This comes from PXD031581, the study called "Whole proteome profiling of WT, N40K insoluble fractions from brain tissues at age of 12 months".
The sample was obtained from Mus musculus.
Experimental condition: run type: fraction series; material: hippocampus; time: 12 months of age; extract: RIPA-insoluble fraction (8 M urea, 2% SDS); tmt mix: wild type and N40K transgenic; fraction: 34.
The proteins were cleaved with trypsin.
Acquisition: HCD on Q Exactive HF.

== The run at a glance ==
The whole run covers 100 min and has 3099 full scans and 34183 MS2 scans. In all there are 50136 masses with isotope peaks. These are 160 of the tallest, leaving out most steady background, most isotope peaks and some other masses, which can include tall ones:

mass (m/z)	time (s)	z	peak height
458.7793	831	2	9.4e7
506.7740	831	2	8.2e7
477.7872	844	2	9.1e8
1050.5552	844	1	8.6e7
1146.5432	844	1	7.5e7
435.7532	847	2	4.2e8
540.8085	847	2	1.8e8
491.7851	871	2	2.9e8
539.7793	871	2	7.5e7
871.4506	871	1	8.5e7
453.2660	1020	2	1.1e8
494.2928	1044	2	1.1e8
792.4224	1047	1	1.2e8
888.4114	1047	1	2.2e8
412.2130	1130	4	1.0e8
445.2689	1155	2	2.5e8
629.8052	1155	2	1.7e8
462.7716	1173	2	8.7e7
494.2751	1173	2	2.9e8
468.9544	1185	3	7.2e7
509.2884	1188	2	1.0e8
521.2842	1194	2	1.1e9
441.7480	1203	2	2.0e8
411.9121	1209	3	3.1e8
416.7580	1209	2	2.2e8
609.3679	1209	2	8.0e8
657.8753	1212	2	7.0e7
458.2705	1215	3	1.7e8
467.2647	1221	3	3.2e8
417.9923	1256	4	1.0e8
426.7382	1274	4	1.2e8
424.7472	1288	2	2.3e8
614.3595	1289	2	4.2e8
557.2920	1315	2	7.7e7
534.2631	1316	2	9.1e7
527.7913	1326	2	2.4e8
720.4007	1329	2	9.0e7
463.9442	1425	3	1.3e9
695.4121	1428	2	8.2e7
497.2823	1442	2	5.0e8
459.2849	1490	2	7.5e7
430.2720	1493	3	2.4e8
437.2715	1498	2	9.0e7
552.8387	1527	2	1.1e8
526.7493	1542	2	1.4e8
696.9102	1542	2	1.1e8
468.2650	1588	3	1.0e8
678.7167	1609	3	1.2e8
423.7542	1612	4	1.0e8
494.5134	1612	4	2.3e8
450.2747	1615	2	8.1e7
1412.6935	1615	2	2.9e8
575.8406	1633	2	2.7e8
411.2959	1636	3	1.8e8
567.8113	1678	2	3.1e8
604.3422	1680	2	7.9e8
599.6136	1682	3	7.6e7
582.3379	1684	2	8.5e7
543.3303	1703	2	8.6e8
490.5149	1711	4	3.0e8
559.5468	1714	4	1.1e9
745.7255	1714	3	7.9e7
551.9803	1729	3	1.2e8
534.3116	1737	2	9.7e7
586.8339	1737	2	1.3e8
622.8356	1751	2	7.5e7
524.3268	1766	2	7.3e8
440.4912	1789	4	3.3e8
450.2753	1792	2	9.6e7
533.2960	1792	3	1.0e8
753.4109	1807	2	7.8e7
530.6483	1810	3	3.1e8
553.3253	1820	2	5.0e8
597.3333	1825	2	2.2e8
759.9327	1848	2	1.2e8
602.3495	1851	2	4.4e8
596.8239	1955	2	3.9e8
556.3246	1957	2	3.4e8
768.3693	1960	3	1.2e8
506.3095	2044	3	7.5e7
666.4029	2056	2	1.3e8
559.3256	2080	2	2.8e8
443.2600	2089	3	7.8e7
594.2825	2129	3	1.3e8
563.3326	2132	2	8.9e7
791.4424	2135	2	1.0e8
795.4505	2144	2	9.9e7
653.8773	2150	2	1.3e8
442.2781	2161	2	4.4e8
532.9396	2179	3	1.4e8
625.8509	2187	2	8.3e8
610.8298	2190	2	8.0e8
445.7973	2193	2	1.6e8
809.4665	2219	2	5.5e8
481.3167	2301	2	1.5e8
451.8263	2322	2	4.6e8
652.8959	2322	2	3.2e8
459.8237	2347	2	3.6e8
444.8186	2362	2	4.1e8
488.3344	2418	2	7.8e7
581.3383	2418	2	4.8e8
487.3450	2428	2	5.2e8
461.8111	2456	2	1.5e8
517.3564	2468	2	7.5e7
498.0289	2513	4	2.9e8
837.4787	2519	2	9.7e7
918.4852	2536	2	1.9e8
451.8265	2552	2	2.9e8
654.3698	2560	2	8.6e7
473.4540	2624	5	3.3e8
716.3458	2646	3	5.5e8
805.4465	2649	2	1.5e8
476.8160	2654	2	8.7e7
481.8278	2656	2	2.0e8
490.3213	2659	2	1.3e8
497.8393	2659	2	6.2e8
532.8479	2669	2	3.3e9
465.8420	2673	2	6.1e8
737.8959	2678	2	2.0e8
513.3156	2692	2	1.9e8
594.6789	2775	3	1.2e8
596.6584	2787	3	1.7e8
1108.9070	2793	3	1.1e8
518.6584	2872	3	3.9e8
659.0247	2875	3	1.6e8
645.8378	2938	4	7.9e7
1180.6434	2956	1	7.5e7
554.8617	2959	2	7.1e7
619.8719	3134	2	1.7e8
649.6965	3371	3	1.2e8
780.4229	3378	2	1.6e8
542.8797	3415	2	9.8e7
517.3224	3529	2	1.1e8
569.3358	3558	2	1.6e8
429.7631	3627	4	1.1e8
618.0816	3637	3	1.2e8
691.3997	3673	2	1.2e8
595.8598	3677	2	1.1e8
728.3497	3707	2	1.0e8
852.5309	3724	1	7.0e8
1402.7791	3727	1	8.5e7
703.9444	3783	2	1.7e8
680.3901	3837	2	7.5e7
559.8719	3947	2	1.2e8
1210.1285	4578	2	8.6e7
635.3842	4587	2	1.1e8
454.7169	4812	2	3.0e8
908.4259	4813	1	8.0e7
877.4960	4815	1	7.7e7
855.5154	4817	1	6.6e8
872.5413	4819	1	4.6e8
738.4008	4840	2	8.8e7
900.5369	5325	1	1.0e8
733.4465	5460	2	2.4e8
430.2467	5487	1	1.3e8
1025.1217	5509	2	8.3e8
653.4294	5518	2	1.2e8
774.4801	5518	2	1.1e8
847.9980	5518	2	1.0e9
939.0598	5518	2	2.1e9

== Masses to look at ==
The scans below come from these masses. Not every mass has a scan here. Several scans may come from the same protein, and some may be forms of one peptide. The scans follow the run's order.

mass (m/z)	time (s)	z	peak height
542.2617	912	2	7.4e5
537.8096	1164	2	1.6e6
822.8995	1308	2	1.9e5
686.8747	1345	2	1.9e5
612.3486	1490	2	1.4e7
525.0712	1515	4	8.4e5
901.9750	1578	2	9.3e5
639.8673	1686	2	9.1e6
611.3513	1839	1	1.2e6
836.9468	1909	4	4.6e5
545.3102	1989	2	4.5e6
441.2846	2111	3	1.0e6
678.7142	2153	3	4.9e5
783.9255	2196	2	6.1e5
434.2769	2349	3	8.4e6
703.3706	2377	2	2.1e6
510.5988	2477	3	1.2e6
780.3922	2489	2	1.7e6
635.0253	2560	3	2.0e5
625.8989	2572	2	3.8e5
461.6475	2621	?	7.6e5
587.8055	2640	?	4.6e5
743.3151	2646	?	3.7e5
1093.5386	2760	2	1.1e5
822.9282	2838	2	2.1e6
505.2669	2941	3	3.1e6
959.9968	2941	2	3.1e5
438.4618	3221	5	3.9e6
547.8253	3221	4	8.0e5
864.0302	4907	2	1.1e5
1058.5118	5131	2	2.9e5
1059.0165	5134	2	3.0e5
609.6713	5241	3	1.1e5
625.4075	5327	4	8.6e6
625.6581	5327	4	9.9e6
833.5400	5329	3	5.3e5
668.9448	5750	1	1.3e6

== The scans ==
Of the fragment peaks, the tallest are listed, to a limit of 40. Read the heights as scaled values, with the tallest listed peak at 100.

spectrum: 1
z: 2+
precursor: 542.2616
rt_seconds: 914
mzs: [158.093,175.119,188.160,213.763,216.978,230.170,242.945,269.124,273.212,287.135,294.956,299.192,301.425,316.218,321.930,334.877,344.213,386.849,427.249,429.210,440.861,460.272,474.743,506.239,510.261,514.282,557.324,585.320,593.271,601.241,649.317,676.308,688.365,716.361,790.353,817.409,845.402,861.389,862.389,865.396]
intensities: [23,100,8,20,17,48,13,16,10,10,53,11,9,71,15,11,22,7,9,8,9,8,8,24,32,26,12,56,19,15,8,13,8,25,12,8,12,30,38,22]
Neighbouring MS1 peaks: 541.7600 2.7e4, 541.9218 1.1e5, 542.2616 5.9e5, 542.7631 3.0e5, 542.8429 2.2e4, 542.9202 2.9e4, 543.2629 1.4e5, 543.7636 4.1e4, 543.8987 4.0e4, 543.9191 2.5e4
Fragment ions:
  175.119 y1
  506.239 y4
  593.271 y5
  344.213 b1
  649.317 b4
  158.093 y1-NH3
  287.135 y2-NH3
  676.308 y6-CH4SO
  427.249 b2-CH4SO
  514.282 b3-CH4SO
  585.320 b4-CH4SO
  716.361 b5-CH4SO
  845.402 b6-CH4SO
  316.218 a1
  510.261 precursor-CH4SO^2+
  230.170 cleaved tag
Shortlist:
- (+229.16)-NM(+15.99)SAMER, probability 99%

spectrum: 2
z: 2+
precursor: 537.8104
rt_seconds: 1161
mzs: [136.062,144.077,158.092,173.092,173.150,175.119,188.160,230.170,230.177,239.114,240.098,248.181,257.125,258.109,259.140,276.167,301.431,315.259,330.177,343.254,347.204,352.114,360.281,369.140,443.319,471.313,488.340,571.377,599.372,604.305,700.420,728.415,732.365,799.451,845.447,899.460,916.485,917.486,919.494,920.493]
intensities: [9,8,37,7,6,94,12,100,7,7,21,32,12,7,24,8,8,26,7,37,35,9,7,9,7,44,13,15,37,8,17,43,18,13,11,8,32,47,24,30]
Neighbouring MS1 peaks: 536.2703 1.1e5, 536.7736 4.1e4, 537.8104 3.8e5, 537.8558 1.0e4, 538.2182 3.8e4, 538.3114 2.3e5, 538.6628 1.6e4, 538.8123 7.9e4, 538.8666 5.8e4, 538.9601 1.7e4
Fragment ions:
  175.119 y1
  276.167 y2
  347.204 y3
  604.305 y5
  732.365 y6
  343.254 b1
  471.313 b2
  599.372 b3
  728.415 b4
  799.451 b5
  158.092 y1-NH3
  259.140 y2-NH3
  330.177 y3-NH3
  315.259 a1
  443.319 a2
  571.377 a3
  700.420 a4
  173.092 internal AT
  240.098 internal QE-H2O
  257.125 internal QQ
  258.109 internal QE
  230.170 cleaved tag
Shortlist:
- (+229.16)-LQQEATR, probability 99%

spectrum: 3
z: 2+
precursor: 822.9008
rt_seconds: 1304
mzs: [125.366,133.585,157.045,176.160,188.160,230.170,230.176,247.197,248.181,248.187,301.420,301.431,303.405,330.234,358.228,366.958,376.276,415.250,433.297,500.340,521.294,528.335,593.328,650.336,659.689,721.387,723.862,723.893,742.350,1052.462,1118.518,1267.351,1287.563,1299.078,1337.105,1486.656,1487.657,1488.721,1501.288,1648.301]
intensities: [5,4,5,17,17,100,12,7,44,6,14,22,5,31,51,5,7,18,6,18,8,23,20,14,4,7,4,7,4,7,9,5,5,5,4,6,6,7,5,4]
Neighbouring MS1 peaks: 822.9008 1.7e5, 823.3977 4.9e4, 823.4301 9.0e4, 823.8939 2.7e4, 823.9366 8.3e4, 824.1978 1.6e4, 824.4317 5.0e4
Fragment ions:
  376.276 y1
  433.297 y2
  593.328 y3
  721.387 y4
  1287.563 y8
  358.228 b1
  521.294 b2
  650.336 b3
  1052.462 b6
  330.234 a1
  230.170 cleaved tag
Shortlist:
- (+229.16)-QYEC(+57.02)NQC(+57.02)GK(+229.16), probability 99%

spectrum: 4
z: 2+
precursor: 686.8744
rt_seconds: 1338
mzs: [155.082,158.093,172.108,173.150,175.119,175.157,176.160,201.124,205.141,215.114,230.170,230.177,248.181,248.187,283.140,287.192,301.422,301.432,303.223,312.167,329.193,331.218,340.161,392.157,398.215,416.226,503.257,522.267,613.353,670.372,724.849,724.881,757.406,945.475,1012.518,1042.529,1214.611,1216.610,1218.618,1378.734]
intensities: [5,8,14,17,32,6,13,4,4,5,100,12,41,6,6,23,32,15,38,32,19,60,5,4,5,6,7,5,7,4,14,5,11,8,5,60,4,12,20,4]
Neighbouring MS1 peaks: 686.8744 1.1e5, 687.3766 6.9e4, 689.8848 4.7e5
Fragment ions:
  175.119 y1
  329.193 y3
  416.226 y4
  503.257 y5
  945.475 y10
  1042.529 y11
  331.218 b1
  613.353 b4
  670.372 b5
  757.406 b6
  158.093 y1-NH3
  215.114 y2-NH3
  312.167 y3-NH3
  398.215 y4-H2O
  303.223 a1
  155.082 internal PG
  201.124 internal SI
  283.140 internal PGQ
  340.161 internal PGQG
  230.170 cleaved tag
Shortlist:
- (+229.16)-TPGQGSISSPGR, probability 99%

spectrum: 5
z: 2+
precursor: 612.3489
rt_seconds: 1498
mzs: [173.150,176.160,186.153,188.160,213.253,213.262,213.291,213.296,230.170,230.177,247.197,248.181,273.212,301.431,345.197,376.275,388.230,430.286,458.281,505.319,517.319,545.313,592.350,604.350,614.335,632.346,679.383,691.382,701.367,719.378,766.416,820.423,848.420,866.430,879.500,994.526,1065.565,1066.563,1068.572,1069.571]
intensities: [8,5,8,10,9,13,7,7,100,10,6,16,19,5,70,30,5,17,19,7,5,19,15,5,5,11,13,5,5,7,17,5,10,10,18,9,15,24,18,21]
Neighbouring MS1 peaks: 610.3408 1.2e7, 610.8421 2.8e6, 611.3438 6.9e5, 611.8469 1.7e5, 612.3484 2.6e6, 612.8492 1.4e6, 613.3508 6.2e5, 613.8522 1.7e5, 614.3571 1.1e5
Fragment ions:
  376.275 y1
  505.319 y2
  592.350 y3
  679.383 y4
  766.416 y5
  879.500 y6
  345.197 b1
  458.281 b2
  545.313 b3
  632.346 b4
  719.378 b5
  848.420 b6
  614.335 b4-H2O
  701.367 b5-H2O
  430.286 a2
  517.319 a3
  604.350 a4
  691.382 a5
  820.423 a6
  230.170 cleaved tag
Shortlist:
- (+229.16)-DLSSSEK(+229.16), probability 99%

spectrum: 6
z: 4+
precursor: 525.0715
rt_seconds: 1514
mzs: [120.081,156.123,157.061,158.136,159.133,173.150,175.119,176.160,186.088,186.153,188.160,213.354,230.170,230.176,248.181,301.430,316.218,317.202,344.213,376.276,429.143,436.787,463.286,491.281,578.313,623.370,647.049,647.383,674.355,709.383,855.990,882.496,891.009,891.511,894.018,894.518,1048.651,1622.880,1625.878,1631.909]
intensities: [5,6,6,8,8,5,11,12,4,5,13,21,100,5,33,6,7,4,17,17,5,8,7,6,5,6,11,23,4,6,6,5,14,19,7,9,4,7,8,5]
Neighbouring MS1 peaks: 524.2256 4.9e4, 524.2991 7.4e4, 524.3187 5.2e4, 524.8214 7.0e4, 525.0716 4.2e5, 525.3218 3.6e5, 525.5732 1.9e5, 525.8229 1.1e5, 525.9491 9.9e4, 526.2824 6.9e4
Fragment ions:
  376.276 y1
  1048.651 y6
  344.213 b1
  491.281 b2
  578.313 b3
  316.218 a1
  463.286 a2
  120.081 immonium F
  230.170 cleaved tag
Shortlist:
- (+229.16)-NFSGGK(+229.16)SGGNK(+229.16)K(+229.16), probability 90%

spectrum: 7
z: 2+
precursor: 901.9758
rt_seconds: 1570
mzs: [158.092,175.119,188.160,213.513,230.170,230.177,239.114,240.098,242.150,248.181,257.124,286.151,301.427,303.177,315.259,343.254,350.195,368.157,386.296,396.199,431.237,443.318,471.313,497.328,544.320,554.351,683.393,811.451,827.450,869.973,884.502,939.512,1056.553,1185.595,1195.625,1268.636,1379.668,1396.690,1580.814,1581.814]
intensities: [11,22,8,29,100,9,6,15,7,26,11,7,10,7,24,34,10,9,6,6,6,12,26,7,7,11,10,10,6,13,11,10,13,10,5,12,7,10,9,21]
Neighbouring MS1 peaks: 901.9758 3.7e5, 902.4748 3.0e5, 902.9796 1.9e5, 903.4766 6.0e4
Fragment ions:
  175.119 y1
  303.177 y2
  431.237 y3
  544.320 y4
  1056.553 y8
  1185.595 y9
  343.254 b1
  471.313 b2
  158.092 y1-NH3
  286.151 y2-NH3
  1268.636 y10-CH4SO
  1396.690 y11-CH4SO
  554.351 b3-CH4SO
  683.393 b4-CH4SO
  811.451 b5-CH4SO
  939.512 b6-CH4SO
  1195.625 b8-CH4SO
  315.259 a1
  443.318 a2
  869.973 precursor-CH4SO^2+
  230.170 cleaved tag
Shortlist:
- (+229.16)-LQM(+15.99)EQQQQLQQR, probability 99%

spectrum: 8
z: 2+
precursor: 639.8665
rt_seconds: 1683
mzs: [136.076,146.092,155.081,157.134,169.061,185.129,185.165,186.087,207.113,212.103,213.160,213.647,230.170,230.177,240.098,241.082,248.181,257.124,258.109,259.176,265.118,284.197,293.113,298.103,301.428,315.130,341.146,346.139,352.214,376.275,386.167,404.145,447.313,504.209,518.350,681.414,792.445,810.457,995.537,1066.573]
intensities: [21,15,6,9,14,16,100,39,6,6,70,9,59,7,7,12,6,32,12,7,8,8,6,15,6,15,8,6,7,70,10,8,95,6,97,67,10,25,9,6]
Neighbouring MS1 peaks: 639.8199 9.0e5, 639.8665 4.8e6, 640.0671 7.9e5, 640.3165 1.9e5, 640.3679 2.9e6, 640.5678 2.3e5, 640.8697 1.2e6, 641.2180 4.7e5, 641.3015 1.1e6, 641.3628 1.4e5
Fragment ions:
  376.275 y1
  447.313 y2
  518.350 y3
  681.414 y4
  810.457 y5
  995.537 y7
  1066.573 y8
  213.160 b2
  284.197 b3
  792.445 y5-H2O
  185.165 a2
  157.134 internal LA-CO
  185.129 internal LA
  186.087 internal GQ
  240.098 internal QE-H2O
  257.124 internal AGQ
  258.109 internal QE
  265.118 internal EY-CO
  293.113 internal EY
  315.130 internal GQE
  386.167 internal AGQE
  136.076 immonium Y
  230.170 cleaved tag
Shortlist:
- VLAGQEYAAK(+229.16), probability 99%

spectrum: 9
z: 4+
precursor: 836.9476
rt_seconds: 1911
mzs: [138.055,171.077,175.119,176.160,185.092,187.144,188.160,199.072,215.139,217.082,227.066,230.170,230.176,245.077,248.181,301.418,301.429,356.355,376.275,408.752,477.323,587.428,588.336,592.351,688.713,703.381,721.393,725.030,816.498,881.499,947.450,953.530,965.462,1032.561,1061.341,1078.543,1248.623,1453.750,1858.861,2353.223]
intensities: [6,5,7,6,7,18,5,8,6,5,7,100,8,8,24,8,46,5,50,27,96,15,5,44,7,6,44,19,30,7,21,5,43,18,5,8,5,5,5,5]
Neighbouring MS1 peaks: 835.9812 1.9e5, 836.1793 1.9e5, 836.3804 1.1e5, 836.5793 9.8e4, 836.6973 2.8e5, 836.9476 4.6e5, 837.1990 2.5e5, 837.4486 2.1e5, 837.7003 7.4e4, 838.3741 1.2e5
Fragment ions:
  376.275 y1
  477.323 y2
  592.351 y3
  721.393 y4
  965.462 y6
  1078.543 y7
  587.428 b1
  816.498 b3
  408.752 b3^2+
  881.499 b10^2+
  1032.561 b13^2+
  688.713 b13^3+
  703.381 y4-H2O
  947.450 y6-H2O
  187.144 internal TI-CO
  199.072 internal ES-H2O
  215.139 internal TI
  217.082 internal ES
  227.066 internal ED-H2O
  245.077 internal ED
  230.170 cleaved tag
Shortlist:
- (+229.16)-K(+229.16)NDGVK(+229.16)ESSESTNTTIEDEDTK(+229.16) isolated at M+1, probability 90%

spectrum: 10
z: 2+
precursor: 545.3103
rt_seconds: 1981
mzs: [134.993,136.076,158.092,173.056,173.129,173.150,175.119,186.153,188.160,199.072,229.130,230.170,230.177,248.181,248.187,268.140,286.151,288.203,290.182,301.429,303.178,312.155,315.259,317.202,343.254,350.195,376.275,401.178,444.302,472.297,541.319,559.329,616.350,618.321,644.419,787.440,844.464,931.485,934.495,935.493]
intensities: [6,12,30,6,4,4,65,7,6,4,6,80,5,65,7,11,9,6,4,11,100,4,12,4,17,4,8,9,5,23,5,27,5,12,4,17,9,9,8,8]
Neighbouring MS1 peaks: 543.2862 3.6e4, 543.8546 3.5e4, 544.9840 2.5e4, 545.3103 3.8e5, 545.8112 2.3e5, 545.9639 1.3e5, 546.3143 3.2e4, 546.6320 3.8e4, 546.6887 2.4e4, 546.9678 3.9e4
Fragment ions:
  175.119 y1
  303.178 y3
  618.321 y6
  343.254 b1
  472.297 b2
  559.329 b3
  787.440 b5
  844.464 b6
  158.092 y1-NH3
  229.130 y2-NH3
  286.151 y3-NH3
  401.178 y4-NH3
  541.319 b3-H2O
  315.259 a1
  444.302 a2
  173.056 internal DG
  230.170 cleaved tag
Shortlist:
- (+229.16)-LESIDGAR, probability 99%

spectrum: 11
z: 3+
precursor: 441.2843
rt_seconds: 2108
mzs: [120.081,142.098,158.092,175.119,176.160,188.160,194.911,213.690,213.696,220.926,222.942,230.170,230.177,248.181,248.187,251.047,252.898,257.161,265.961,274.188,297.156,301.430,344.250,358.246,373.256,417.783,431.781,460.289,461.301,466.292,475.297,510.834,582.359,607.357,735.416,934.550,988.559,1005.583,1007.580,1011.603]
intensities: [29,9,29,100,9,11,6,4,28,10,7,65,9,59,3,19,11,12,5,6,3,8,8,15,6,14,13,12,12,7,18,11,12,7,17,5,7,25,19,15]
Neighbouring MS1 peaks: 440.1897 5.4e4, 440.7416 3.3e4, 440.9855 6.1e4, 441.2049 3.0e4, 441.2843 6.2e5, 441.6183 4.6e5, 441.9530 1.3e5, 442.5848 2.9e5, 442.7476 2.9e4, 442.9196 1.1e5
Fragment ions:
  175.119 y1
  274.188 y2
  373.256 y3
  460.289 y4
  607.357 y5
  735.416 y7
  358.246 b3^2+
  431.781 b4^2+
  475.297 b5^2+
  158.092 y1-NH3
  257.161 y2-NH3
  466.292 b5-H2O^2+
  120.081 immonium F
  230.170 cleaved tag
Shortlist:
- (+229.16)-K(+229.16)GAFSVVR, probability 99%

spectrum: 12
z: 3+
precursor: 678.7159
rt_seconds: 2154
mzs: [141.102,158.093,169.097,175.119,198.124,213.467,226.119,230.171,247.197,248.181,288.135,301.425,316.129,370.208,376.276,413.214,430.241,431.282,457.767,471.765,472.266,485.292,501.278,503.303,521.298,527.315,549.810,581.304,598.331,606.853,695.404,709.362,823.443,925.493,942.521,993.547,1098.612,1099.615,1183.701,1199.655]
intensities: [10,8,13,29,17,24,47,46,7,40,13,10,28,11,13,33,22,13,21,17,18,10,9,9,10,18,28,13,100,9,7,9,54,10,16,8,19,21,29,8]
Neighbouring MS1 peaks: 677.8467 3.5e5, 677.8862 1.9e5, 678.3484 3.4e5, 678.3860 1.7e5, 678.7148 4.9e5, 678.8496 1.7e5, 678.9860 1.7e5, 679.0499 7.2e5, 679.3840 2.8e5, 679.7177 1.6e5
Fragment ions:
  175.119 y1
  430.241 y4
  501.278 y5
  598.331 y6
  823.443 y8
  993.547 y10
  942.521 b7
  471.765 b7^2+
  521.298 b8^2+
  1098.612 b9
  549.810 b9^2+
  158.093 y1-NH3
  413.214 y4-NH3
  581.304 y6-NH3
  709.362 y7-NH3
  527.315 b3-NH3
  695.404 b5-NH3
  925.493 b7-NH3
  141.102 internal AP-CO
  169.097 internal AP
  198.124 internal PQ-CO
  226.119 internal PQ
  230.171 cleaved tag
  472.266 b7^2+ isotope
  1099.615 b9 isotope
Shortlist:
- (+229.16)-SRAPATEVGLPQPAPSAR, probability 90%

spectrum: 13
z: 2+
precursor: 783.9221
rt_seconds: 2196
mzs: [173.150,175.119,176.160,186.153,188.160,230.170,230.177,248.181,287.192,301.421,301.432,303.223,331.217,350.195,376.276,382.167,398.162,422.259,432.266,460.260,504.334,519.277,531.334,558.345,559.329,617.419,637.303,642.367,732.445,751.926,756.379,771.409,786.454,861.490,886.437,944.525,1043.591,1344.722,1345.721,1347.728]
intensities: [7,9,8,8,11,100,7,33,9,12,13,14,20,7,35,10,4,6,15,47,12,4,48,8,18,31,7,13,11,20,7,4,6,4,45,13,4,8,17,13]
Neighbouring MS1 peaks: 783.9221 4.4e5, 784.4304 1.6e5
Fragment ions:
  376.276 y1
  504.334 y2
  617.419 y3
  732.445 y4
  861.490 y5
  331.217 b1
  460.260 b2
  559.329 b3
  944.525 y6-CH4SO
  1043.591 y7-CH4SO
  642.367 b4-CH4SO
  771.409 b5-CH4SO
  886.437 b6-CH4SO
  303.223 a1
  432.266 a2
  531.334 a3
  751.926 precursor-CH4SO^2+
  230.170 cleaved tag
Shortlist:
- (+229.16)-TEVM(+15.99)EDLQK(+229.16), probability 90%

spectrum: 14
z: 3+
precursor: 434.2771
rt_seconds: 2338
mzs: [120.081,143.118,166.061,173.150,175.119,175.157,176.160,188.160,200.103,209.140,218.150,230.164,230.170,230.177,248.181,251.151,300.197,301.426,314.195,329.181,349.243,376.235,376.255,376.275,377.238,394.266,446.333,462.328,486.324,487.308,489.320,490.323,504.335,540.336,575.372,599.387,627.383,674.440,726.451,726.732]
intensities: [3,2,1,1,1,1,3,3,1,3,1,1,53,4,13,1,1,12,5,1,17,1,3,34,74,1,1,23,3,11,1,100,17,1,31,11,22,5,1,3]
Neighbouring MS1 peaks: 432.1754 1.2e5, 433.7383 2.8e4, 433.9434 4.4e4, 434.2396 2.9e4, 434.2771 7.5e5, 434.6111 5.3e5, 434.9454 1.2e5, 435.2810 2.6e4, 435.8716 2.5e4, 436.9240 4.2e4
Fragment ions:
  376.275 y1
  504.335 y2
  575.372 y3
  674.440 y4
  377.238 b1
  490.323 b2
  627.383 b3
  314.195 b3^2+
  726.451 b4
  486.324 y2-H2O
  487.308 y2-NH3
  349.243 a1
  462.328 a2
  599.387 a3
  200.103 internal AQ
  251.151 internal IH
  120.081 immonium F
  230.170 cleaved tag
Shortlist:
- (+229.16)-FIHVAQK(+229.16), probability 99%

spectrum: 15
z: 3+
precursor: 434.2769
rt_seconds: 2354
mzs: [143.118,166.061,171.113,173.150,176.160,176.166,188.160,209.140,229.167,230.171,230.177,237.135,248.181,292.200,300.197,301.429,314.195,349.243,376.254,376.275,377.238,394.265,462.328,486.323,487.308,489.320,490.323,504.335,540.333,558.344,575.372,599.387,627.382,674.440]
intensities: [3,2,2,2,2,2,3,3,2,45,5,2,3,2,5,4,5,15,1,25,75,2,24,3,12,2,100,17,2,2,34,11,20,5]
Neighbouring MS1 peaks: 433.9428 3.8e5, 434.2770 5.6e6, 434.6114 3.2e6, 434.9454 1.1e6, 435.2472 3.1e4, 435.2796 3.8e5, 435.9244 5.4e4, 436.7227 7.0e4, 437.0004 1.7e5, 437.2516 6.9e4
Same precursor as scan 14 and at about the same time. Recurring here: that scan's b1, b2, b3, b3^2+, y1, y2, y3 and y4.
Fragment ions:
  376.275 y1
  504.335 y2
  575.372 y3
  674.440 y4
  377.238 b1
  490.323 b2
  627.382 b3
  314.195 b3^2+
  486.323 y2-H2O
  487.308 y2-NH3
  558.344 y3-NH3
  349.243 a1
  462.328 a2
  599.387 a3
  143.118 internal VA-CO
  171.113 internal VA
  209.140 internal HV-CO
  237.135 internal HV
  230.171 cleaved tag
Shortlist:
- (+229.16)-FIHVAQK(+229.16), probability 99%

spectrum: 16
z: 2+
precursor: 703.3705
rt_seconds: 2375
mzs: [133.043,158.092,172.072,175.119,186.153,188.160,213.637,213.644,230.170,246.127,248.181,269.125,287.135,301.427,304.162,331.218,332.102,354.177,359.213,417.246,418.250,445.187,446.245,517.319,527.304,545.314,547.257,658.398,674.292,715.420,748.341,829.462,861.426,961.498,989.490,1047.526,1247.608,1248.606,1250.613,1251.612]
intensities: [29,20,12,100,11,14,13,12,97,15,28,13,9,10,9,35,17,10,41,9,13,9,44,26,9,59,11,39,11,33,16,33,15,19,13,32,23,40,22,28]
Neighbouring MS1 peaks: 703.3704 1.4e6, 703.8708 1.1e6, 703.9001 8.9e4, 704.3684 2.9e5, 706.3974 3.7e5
Fragment ions:
  175.119 y1
  304.162 y2
  417.246 y3
  748.341 y6
  861.426 y7
  1047.526 y9
  359.213 b1
  446.245 b2
  545.314 b3
  658.398 b4
  715.420 b5
  829.462 b6
  989.490 b7
  158.092 y1-NH3
  287.135 y2-NH3
  674.292 y5-NH3
  527.304 b3-H2O
  331.218 a1
  418.250 a2
  517.319 a3
  961.498 a7
  172.072 internal GN
  332.102 internal GNC(+57.02)
  445.187 internal LGNC(+57.02)
  133.043 immonium C(cam)
  230.170 cleaved tag
Shortlist:
- (+229.16)-ESVLGNC(+57.02)LER, probability 99%

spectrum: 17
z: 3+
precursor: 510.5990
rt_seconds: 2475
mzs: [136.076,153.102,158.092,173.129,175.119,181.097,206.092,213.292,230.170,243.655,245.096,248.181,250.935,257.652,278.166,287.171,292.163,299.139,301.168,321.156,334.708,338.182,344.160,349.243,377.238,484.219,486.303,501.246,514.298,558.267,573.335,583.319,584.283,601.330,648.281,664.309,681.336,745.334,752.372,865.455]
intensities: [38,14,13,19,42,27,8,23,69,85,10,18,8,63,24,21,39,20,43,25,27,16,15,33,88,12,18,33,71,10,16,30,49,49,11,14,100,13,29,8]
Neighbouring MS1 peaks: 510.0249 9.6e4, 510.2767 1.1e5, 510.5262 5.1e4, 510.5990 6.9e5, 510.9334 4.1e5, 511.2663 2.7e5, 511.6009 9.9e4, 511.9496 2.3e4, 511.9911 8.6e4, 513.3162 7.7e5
Fragment ions:
  175.119 y1
  338.182 y2
  501.246 y3
  648.281 y4
  745.334 y5
  377.238 b1
  514.298 b2
  257.652 b2^2+
  601.330 b3
  301.168 b3^2+
  158.092 y1-NH3
  321.156 y2-NH3
  484.219 y3-NH3
  584.283 y4-CH4SO
  681.336 y5-CH4SO
  752.372 y6-CH4SO
  865.455 y7-CH4SO
  583.319 b3-H2O
  292.163 b3-H2O^2+
  349.243 a1
  486.303 a2
  573.335 a3
  245.096 internal PM(+15.99)
  136.076 immonium Y
  230.170 cleaved tag
Shortlist:
- (+229.16)-FHSLAPM(+15.99)YYR, probability 99%

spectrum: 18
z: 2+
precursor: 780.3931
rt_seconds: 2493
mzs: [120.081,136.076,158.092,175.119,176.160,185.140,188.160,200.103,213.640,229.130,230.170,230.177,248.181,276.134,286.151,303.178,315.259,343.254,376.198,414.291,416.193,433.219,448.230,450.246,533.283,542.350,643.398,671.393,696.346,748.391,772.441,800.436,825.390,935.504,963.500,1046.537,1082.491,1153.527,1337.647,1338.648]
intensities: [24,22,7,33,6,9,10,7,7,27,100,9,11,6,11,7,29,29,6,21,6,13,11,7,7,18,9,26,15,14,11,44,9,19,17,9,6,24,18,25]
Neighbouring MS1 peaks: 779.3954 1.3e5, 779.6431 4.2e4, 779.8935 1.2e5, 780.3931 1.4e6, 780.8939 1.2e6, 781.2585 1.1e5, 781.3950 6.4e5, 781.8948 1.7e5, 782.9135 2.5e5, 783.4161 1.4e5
Fragment ions:
  175.119 y1
  303.178 y2
  450.246 y3
  343.254 b1
  414.291 b2
  542.350 b3
  671.393 b4
  800.436 b5
  963.500 b6
  158.092 y1-NH3
  286.151 y2-NH3
  433.219 y3-NH3
  533.283 y4-CH4SO
  696.346 y5-CH4SO
  825.390 y6-CH4SO
  1082.491 y8-CH4SO
  1153.527 y9-CH4SO
  1046.537 b7-CH4SO
  315.259 a1
  643.398 a4
  772.441 a5
  935.504 a6
  748.391 precursor-CH4SO^2+
  200.103 internal AQ
  276.134 internal FQ
  120.081 immonium F
  136.076 immonium Y
  230.170 cleaved tag
Shortlist:
- (+229.16)-IAQEEYM(+15.99)FQR, probability 99%

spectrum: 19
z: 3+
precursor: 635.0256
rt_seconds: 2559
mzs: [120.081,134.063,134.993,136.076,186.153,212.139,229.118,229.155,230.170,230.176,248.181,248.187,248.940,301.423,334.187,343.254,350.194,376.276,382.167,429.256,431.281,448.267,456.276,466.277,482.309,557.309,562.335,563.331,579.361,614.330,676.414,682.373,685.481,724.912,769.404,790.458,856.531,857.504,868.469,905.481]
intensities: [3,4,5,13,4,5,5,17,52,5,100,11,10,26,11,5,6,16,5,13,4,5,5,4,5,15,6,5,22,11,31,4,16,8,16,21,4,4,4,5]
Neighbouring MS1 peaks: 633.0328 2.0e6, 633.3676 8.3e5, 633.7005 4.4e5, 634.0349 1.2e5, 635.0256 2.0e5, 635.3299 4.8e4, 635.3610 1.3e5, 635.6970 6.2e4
Fragment ions:
  229.155 y2
  482.309 y4
  579.361 y5
  676.414 y6
  790.458 y7
  905.481 y8
  557.309 b8^2+
  614.330 b9^2+
  562.335 y5-NH3
  456.276 b2-NH3
  682.373 b4-NH3
  769.404 b5-NH3
  868.469 b6-NH3
  448.267 internal PPPR
  230.170 cleaved tag
Shortlist:
- (+229.16)-SRPESVLDNPPPRPI, probability 90%

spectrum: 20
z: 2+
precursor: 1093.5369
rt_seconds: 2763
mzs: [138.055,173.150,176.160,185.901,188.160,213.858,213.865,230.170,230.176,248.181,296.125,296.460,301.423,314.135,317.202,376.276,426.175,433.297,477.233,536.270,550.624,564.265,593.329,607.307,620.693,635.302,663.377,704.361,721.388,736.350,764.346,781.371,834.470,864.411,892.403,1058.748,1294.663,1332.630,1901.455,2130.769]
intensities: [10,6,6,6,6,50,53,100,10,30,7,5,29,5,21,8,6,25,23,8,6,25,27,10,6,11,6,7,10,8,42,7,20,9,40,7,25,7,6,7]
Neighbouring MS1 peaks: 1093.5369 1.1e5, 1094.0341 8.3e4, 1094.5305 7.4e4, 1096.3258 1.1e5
Fragment ions:
  376.276 y1
  433.297 y2
  593.329 y3
  721.388 y4
  834.470 y5
  1294.663 y9
  317.202 b1
  477.233 b2
  564.265 b3
  635.302 b4
  764.346 b5
  892.403 b6
  704.361 y4-NH3
  536.270 a3
  607.307 a4
  736.350 a5
  864.411 a6
  296.125 internal PSE-H2O
  314.135 internal PSE
  230.170 cleaved tag
Shortlist:
- (+229.16)-SC(+57.02)SAEQPSEFIQC(+57.02)GK(+229.16), probability 99%

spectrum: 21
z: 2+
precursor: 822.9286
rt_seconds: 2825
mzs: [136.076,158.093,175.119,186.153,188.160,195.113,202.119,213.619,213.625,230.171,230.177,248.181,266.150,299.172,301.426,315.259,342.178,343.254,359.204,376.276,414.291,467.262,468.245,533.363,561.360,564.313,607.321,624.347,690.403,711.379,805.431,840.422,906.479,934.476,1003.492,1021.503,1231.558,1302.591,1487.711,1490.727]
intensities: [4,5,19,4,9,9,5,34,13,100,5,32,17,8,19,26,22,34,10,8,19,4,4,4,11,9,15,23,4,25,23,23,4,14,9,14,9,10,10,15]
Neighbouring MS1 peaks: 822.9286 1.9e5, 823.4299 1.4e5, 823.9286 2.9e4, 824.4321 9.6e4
Fragment ions:
  175.119 y1
  359.204 y3
  624.347 y6
  711.379 y7
  840.422 y8
  1231.558 y11
  1302.591 y12
  343.254 b1
  414.291 b2
  561.360 b3
  690.403 b4
  805.431 b5
  934.476 b6
  1021.503 b7
  158.093 y1-NH3
  342.178 y3-NH3
  607.321 y6-NH3
  1003.492 b7-H2O
  315.259 a1
  533.363 a3
  906.479 a6
  195.113 internal PP
  266.150 internal PPA
  230.171 cleaved tag
Shortlist:
- (+229.16)-LAFEDESPPAPSR, probability 99%

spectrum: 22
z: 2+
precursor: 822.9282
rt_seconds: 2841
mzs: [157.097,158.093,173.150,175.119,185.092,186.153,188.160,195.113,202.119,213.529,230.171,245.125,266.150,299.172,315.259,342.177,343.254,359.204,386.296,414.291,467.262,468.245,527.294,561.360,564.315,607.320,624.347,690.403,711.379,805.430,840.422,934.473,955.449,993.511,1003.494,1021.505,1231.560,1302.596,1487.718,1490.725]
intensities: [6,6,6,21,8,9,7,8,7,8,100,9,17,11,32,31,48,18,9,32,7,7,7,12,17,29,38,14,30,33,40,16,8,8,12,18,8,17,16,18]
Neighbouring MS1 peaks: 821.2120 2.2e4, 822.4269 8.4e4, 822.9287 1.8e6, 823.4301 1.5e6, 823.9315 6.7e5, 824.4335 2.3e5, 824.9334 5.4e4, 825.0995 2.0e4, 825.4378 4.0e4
Same precursor as scan 21 and at about the same time. The peaks in common include scan 21's b7, y1, y3, y6, y7, y8, y11 and y12.
Fragment ions:
  175.119 y1
  359.204 y3
  527.294 y5
  624.347 y6
  711.379 y7
  840.422 y8
  955.449 y9
  1231.560 y11
  1302.596 y12
  343.254 b1
  414.291 b2
  561.360 b3
  690.403 b4
  805.430 b5
  934.473 b6
  1021.505 b7
  158.093 y1-NH3
  245.125 y2-NH3
  342.177 y3-NH3
  607.320 y6-NH3
  1003.494 b7-H2O
  315.259 a1
  386.296 a2
  993.511 a7
  157.097 internal SP-CO
  185.092 internal SP
  195.113 internal PP
  266.150 internal PPA
  230.171 cleaved tag
Shortlist:
- (+229.16)-LAFEDESPPAPSR, probability 99%

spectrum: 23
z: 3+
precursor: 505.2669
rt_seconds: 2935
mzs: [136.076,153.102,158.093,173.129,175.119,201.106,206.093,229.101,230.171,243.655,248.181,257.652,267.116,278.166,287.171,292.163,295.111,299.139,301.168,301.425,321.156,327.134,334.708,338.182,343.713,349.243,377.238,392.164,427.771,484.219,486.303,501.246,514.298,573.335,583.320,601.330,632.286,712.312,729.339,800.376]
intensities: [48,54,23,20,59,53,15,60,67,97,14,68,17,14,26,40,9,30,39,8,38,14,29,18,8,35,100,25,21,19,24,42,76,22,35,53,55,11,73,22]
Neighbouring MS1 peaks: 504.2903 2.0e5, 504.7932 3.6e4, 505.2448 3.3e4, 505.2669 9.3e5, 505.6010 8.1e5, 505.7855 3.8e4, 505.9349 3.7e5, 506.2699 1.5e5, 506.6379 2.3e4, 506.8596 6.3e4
Against scan 17, this peptide measures about 16.00 Da lighter. The peaks in common include scan 17's b1, b2, b2^2+, b3, b3^2+, y1, y2 and y3. Shifted by that mass: that scan's y4 to 632.286, y5 to 729.339.
Fragment ions:
  175.119 y1
  338.182 y2
  501.246 y3
  632.286 y4
  729.339 y5
  800.376 y6
  377.238 b1
  514.298 b2
  257.652 b2^2+
  601.330 b3
  301.168 b3^2+
  158.093 y1-NH3
  321.156 y2-NH3
  484.219 y3-NH3
  712.312 y5-NH3
  583.320 b3-H2O
  292.163 b3-H2O^2+
  349.243 a1
  486.303 a2
  573.335 a3
  201.106 internal PM-CO
  229.101 internal PM
  267.116 internal MY-CO
  295.111 internal MY
  299.139 internal YY-CO
  327.134 internal YY
  392.164 internal PMY
  136.076 immonium Y
  230.171 cleaved tag
Shortlist:
- (+229.16)-FHSLAPMYYR, probability 99%

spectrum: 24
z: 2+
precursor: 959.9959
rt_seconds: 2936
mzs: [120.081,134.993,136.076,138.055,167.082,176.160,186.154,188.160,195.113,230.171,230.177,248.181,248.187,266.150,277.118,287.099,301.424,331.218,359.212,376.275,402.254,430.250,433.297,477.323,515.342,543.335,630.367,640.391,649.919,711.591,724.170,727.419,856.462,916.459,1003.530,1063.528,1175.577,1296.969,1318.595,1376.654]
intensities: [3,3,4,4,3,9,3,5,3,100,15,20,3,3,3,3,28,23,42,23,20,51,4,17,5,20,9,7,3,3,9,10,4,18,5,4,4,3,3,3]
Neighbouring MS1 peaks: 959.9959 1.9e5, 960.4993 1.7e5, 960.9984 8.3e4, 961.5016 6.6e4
Fragment ions:
  376.275 y1
  477.323 y2
  640.391 y3
  727.419 y4
  856.462 y5
  1003.530 y6
  1175.577 y8
  1376.654 y10
  359.212 b1
  430.250 b2
  543.335 b3
  630.367 b4
  916.459 b7
  1063.528 b8
  331.218 a1
  402.254 a2
  515.342 a3
  277.118 internal FE
  287.099 internal NGD
  120.081 immonium F
  136.076 immonium Y
  230.171 cleaved tag
Shortlist:
- (+229.16)-EAISNGDFESYTK(+229.16), probability 99%

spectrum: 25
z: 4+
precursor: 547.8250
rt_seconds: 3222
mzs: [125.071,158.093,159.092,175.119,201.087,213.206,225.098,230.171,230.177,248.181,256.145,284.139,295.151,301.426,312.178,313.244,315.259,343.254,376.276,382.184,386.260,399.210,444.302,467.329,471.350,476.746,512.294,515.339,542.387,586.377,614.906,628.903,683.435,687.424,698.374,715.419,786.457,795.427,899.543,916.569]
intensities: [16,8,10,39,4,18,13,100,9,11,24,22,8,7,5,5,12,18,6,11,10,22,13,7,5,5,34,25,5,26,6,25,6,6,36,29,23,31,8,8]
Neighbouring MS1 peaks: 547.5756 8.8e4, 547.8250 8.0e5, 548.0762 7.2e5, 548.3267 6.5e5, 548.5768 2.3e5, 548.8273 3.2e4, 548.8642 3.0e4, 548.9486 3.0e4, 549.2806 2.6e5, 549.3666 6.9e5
Fragment ions:
  175.119 y1
  312.178 y2
  399.210 y3
  512.294 y4
  698.374 y5
  795.427 y6
  343.254 b1
  444.302 b2
  515.339 b3
  586.377 b4
  715.419 b5
  786.457 b6
  899.543 b7
  628.903 b8^2+
  158.093 y1-NH3
  295.151 y2-NH3
  382.184 y3-NH3
  315.259 a1
  687.424 a5
  201.087 internal AE
  225.098 internal SH
  256.145 internal PW-CO
  284.139 internal PW
  471.350 internal LK(+229.16)
  542.387 internal ALK(+229.16)
  159.092 immonium W
  230.171 cleaved tag
Shortlist:
- (+229.16)-ITAAEALK(+229.16)HPWISHR, probability 99%

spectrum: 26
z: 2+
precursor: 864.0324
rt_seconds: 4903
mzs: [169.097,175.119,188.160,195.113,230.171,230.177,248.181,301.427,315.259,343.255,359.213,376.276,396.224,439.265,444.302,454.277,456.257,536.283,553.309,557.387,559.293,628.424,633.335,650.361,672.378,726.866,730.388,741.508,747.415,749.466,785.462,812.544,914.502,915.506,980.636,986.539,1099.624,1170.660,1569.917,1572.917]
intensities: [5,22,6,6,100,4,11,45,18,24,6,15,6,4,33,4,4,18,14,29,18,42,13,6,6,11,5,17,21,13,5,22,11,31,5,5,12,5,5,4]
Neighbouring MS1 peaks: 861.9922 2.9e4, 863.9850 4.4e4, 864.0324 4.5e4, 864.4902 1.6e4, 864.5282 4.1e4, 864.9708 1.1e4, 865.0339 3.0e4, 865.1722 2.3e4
Fragment ions:
  175.119 y1
  456.257 y4
  553.309 y5
  650.361 y6
  747.415 y7
  915.506 y9
  986.539 y10
  1099.624 y11
  1170.660 y12
  343.255 b1
  444.302 b2
  557.387 b3
  628.424 b4
  741.508 b5
  812.544 b6
  980.636 b8
  536.283 y5-NH3
  633.335 y6-NH3
  730.388 y7-NH3
  315.259 a1
  169.097 internal AP
  195.113 internal PP
  230.171 cleaved tag
Shortlist:
- (+229.16)-LTLALAPAPPPPPSR, probability 90%

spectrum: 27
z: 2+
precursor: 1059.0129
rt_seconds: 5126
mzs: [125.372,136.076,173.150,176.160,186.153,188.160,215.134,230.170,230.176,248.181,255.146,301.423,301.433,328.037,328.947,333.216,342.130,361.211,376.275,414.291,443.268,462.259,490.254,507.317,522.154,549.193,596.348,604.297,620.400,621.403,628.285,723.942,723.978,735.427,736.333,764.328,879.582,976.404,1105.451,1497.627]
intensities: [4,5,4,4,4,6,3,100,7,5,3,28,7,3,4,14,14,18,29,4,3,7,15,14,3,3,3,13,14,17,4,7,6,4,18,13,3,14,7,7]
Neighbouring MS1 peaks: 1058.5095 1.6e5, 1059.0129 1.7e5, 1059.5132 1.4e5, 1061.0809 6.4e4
Fragment ions:
  376.275 y1
  507.317 y2
  620.400 y3
  735.427 y4
  361.211 b1
  490.254 b2
  604.297 b3
  764.328 b4
  976.404 b6
  1105.451 b7
  333.216 a1
  462.259 a2
  736.333 a4
  342.130 internal PDE
  136.076 immonium Y
  230.170 cleaved tag
  621.403 y3 isotope
Shortlist:
- (+229.16)-MENC(+57.02)PDELYDIMK(+229.16) isolated at M+1, probability 99%

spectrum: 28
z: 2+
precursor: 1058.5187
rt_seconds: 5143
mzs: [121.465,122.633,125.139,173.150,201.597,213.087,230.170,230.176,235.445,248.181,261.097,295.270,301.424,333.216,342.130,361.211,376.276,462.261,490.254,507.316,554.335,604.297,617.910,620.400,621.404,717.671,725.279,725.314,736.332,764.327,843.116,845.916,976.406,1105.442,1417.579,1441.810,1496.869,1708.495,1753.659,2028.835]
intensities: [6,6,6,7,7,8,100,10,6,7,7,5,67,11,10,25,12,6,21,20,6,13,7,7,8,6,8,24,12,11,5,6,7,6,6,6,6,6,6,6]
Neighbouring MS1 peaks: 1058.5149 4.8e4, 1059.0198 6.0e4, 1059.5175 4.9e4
Fragment ions:
  376.276 y1
  507.316 y2
  620.400 y3
  361.211 b1
  490.254 b2
  604.297 b3
  764.327 b4
  976.406 b6
  1105.442 b7
  333.216 a1
  462.261 a2
  736.332 a4
  342.130 internal PDE
  230.170 cleaved tag
Shortlist:
- (+229.16)-MENC(+57.02)PDELYDIMK(+229.16), probability 99%

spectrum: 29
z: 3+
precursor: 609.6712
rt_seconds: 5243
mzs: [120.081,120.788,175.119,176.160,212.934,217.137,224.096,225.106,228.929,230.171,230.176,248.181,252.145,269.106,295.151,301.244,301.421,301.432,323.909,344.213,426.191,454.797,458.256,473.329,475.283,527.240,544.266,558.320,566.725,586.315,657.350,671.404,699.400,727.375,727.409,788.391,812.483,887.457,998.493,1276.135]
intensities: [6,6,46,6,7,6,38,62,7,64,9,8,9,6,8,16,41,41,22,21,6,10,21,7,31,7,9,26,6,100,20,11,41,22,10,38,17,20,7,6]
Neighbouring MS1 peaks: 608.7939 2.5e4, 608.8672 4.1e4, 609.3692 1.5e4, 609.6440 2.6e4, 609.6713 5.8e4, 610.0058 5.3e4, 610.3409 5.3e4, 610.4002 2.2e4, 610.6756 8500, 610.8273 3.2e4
Fragment ions:
  175.119 y1
  544.266 y4
  657.350 y5
  788.391 y6
  887.457 y7
  344.213 b1
  458.256 b2
  586.315 b3
  699.400 b4
  812.483 b5
  295.151 y2-NH3
  426.191 y3-NH3
  527.240 y4-NH3
  998.493 y8-NH3
  558.320 a3
  671.404 a4
  269.106 internal MH
  230.171 cleaved tag
Shortlist:
- (+229.16)-NNQLLQVMLTMHR, probability 99%

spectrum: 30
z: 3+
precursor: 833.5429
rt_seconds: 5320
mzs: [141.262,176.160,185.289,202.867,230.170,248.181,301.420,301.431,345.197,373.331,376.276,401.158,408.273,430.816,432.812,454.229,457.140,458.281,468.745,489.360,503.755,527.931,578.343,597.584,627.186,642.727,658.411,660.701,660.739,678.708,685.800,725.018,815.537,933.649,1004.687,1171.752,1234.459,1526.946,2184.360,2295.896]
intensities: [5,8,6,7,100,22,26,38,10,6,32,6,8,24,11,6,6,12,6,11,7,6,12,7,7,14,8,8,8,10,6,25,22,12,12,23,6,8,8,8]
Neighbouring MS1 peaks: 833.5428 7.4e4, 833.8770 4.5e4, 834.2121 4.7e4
Fragment ions:
  376.276 y1
  489.360 y2
  933.649 y4
  1004.687 y5
  345.197 b1
  458.281 b2
  815.537 b3
  408.273 b3^2+
  578.343 b6^2+
  454.229 internal PENL
  230.170 cleaved tag
Shortlist:
- (+229.16)-DLK(+229.16)PENLLLASK(+229.16)LK(+229.16), probability 99%

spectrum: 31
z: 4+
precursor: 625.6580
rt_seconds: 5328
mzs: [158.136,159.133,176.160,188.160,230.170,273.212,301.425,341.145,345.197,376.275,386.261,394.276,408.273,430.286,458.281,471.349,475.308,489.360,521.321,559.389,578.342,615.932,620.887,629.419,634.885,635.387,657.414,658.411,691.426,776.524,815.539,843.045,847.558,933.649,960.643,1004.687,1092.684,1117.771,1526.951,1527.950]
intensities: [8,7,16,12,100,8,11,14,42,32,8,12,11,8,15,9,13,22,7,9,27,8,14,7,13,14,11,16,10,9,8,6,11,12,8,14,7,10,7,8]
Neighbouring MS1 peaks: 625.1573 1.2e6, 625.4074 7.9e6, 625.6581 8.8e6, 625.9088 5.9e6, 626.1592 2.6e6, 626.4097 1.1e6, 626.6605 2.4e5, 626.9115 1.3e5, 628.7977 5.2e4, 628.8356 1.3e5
Fragment ions:
  376.275 y1
  489.360 y2
  933.649 y4
  1004.687 y5
  1117.771 y6
  559.389 y6^2+
  615.932 y7^2+
  345.197 b1
  458.281 b2
  815.539 b3
  408.273 b3^2+
  521.321 b5^2+
  578.342 b6^2+
  634.885 b7^2+
  691.426 b8^2+
  471.349 y2-H2O
  430.286 a2
  341.145 internal PEN
  629.419 internal LASK(+229.16)
  230.170 cleaved tag
  635.387 b7^2+ isotope
Shortlist:
- (+229.16)-DLK(+229.16)PENLLLASK(+229.16)LK(+229.16) isolated at M+1, probability 99%

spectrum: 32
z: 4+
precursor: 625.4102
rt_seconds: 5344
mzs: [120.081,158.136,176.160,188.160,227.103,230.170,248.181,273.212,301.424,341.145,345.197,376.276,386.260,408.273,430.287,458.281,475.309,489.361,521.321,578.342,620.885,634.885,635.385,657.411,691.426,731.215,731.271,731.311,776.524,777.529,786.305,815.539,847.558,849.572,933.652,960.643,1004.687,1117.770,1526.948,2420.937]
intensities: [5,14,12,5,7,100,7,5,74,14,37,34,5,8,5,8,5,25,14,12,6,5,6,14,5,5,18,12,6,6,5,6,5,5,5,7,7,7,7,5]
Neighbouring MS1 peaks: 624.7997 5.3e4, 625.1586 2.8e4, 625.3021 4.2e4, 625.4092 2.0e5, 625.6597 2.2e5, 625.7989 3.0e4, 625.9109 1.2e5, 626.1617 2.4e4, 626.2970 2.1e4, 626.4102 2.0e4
The same neutral mass as scan 30, at another charge and at about the same time. Shared peaks include scan 30's b2, b3, b3^2+, b6^2+, y1, y2, y4 and y5.
Fragment ions:
  376.276 y1
  489.361 y2
  933.652 y4
  1004.687 y5
  1117.770 y6
  345.197 b1
  458.281 b2
  815.539 b3
  408.273 b3^2+
  521.321 b5^2+
  578.342 b6^2+
  634.885 b7^2+
  691.426 b8^2+
  430.287 a2
  341.145 internal PEN
  230.170 cleaved tag
  635.385 b7^2+ isotope
Shortlist:
- (+229.16)-DLK(+229.16)PENLLLASK(+229.16)LK(+229.16), probability 99%

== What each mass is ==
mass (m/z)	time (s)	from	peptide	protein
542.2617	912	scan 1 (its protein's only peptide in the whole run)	(+229.16)-NM(+15.99)SAMER	Arpc1a (rests on one peptide)
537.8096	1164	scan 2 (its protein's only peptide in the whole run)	(+229.16)-LQQEATR	Ptpn14 (rests on one peptide)
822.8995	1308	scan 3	(+229.16)-QYEC(+57.02)NQC(+57.02)GK(+229.16)	Predicted gene 14399 (A2ARW8)
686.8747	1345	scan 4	(+229.16)-TPGQGSISSPGR	Prr36
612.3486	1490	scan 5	(+229.16)-DLSSSEK(+229.16)	Dctn1
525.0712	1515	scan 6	(+229.16)-NFSGGK(+229.16)SGGNK(+229.16)K(+229.16)	Camk2a
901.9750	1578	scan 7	(+229.16)-LQM(+15.99)EQQQQLQQR	Tomm22
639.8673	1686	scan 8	VLAGQEYAAK(+229.16)	Camk2a
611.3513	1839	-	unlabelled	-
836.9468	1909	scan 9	(+229.16)-K(+229.16)NDGVK(+229.16)ESSESTNTTIEDEDTK(+229.16) isolated at M+1	Camk2a
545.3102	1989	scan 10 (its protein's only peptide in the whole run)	(+229.16)-LESIDGAR	Gatd1 (rests on one peptide)
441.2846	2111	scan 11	(+229.16)-K(+229.16)GAFSVVR	Camk2a (or a close relative)
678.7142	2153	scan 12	(+229.16)-SRAPATEVGLPQPAPSAR	Prr36
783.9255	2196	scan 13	(+229.16)-TEVM(+15.99)EDLQK(+229.16)	Sik3
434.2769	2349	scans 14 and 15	(+229.16)-FIHVAQK(+229.16)	Rasgrp1
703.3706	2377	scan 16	(+229.16)-ESVLGNC(+57.02)LER	Sik3
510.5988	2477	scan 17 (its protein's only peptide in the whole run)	(+229.16)-FHSLAPM(+15.99)YYR	Rab31 (rests on one peptide)
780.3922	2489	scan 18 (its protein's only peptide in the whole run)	(+229.16)-IAQEEYM(+15.99)FQR	Cnksr2 (rests on one peptide)
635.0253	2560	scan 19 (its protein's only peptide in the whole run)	(+229.16)-SRPESVLDNPPPRPI	Gal3st3 (rests on one peptide)
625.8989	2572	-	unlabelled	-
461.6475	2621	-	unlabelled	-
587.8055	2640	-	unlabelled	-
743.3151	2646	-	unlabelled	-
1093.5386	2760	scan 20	(+229.16)-SC(+57.02)SAEQPSEFIQC(+57.02)GK(+229.16)	Predicted gene 14399 (A2ARW8)
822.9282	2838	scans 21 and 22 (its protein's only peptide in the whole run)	(+229.16)-LAFEDESPPAPSR	Grin2d (rests on one peptide)
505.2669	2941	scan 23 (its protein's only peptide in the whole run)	(+229.16)-FHSLAPMYYR	Rab31 (rests on one peptide)
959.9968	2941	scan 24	(+229.16)-EAISNGDFESYTK(+229.16)	Camk2a
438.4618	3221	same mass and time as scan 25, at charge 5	(+229.16)-ITAAEALK(+229.16)HPWISHR	Camk2a
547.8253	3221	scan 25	(+229.16)-ITAAEALK(+229.16)HPWISHR	Camk2a
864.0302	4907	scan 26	(+229.16)-LTLALAPAPPPPPSR	Prr36
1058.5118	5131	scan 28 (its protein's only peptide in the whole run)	(+229.16)-MENC(+57.02)PDELYDIMK(+229.16)	Lyn (rests on one peptide)
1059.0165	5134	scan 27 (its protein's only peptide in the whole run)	(+229.16)-MENC(+57.02)PDELYDIMK(+229.16) isolated at M+1	Lyn (rests on one peptide)
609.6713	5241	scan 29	(+229.16)-NNQLLQVMLTMHR	Rasgrp1
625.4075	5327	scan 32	(+229.16)-DLK(+229.16)PENLLLASK(+229.16)LK(+229.16)	Camk2a
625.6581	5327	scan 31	(+229.16)-DLK(+229.16)PENLLLASK(+229.16)LK(+229.16) isolated at M+1	Camk2a
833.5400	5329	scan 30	(+229.16)-DLK(+229.16)PENLLLASK(+229.16)LK(+229.16)	Camk2a
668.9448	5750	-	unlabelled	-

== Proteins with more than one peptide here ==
- Scans 3 and 20: 2 peptides of Predicted gene 14399 (Gm14399, A2ARW8). These scans cover residues 68-82 and 158-166 of its 610 residues.
- Scans 4, 12 and 26: 3 peptides of Proline rich 36 (Prr36, E9PV26). These scans cover residues 139-150, 216-233 and 844-858 of its 1098 residues.
- Scans 6, 8, 9, 11, 24, 25, 30, 31 and 32: 7 peptides of Calcium/calmodulin-dependent protein kinase type II subunit alpha (Camk2a, P11798). These scans cover residues 21-28, 33-42, 135-148, 260-274, 312-344 and 359-371 of its 478 residues. 1 of the peptides could also come from a close relative.
- Scans 13 and 16: 2 peptides of Serine/threonine-protein kinase SIK3 (Sik3, Q6P4S6). These scans cover residues 477-485 and 1220-1229 of its 1369 residues.
- Scans 14, 15 and 29: 2 peptides of RAS guanyl-releasing protein 1 (Rasgrp1, Q9Z1S3). These scans cover residues 82-94 and 278-284 of its 795 residues.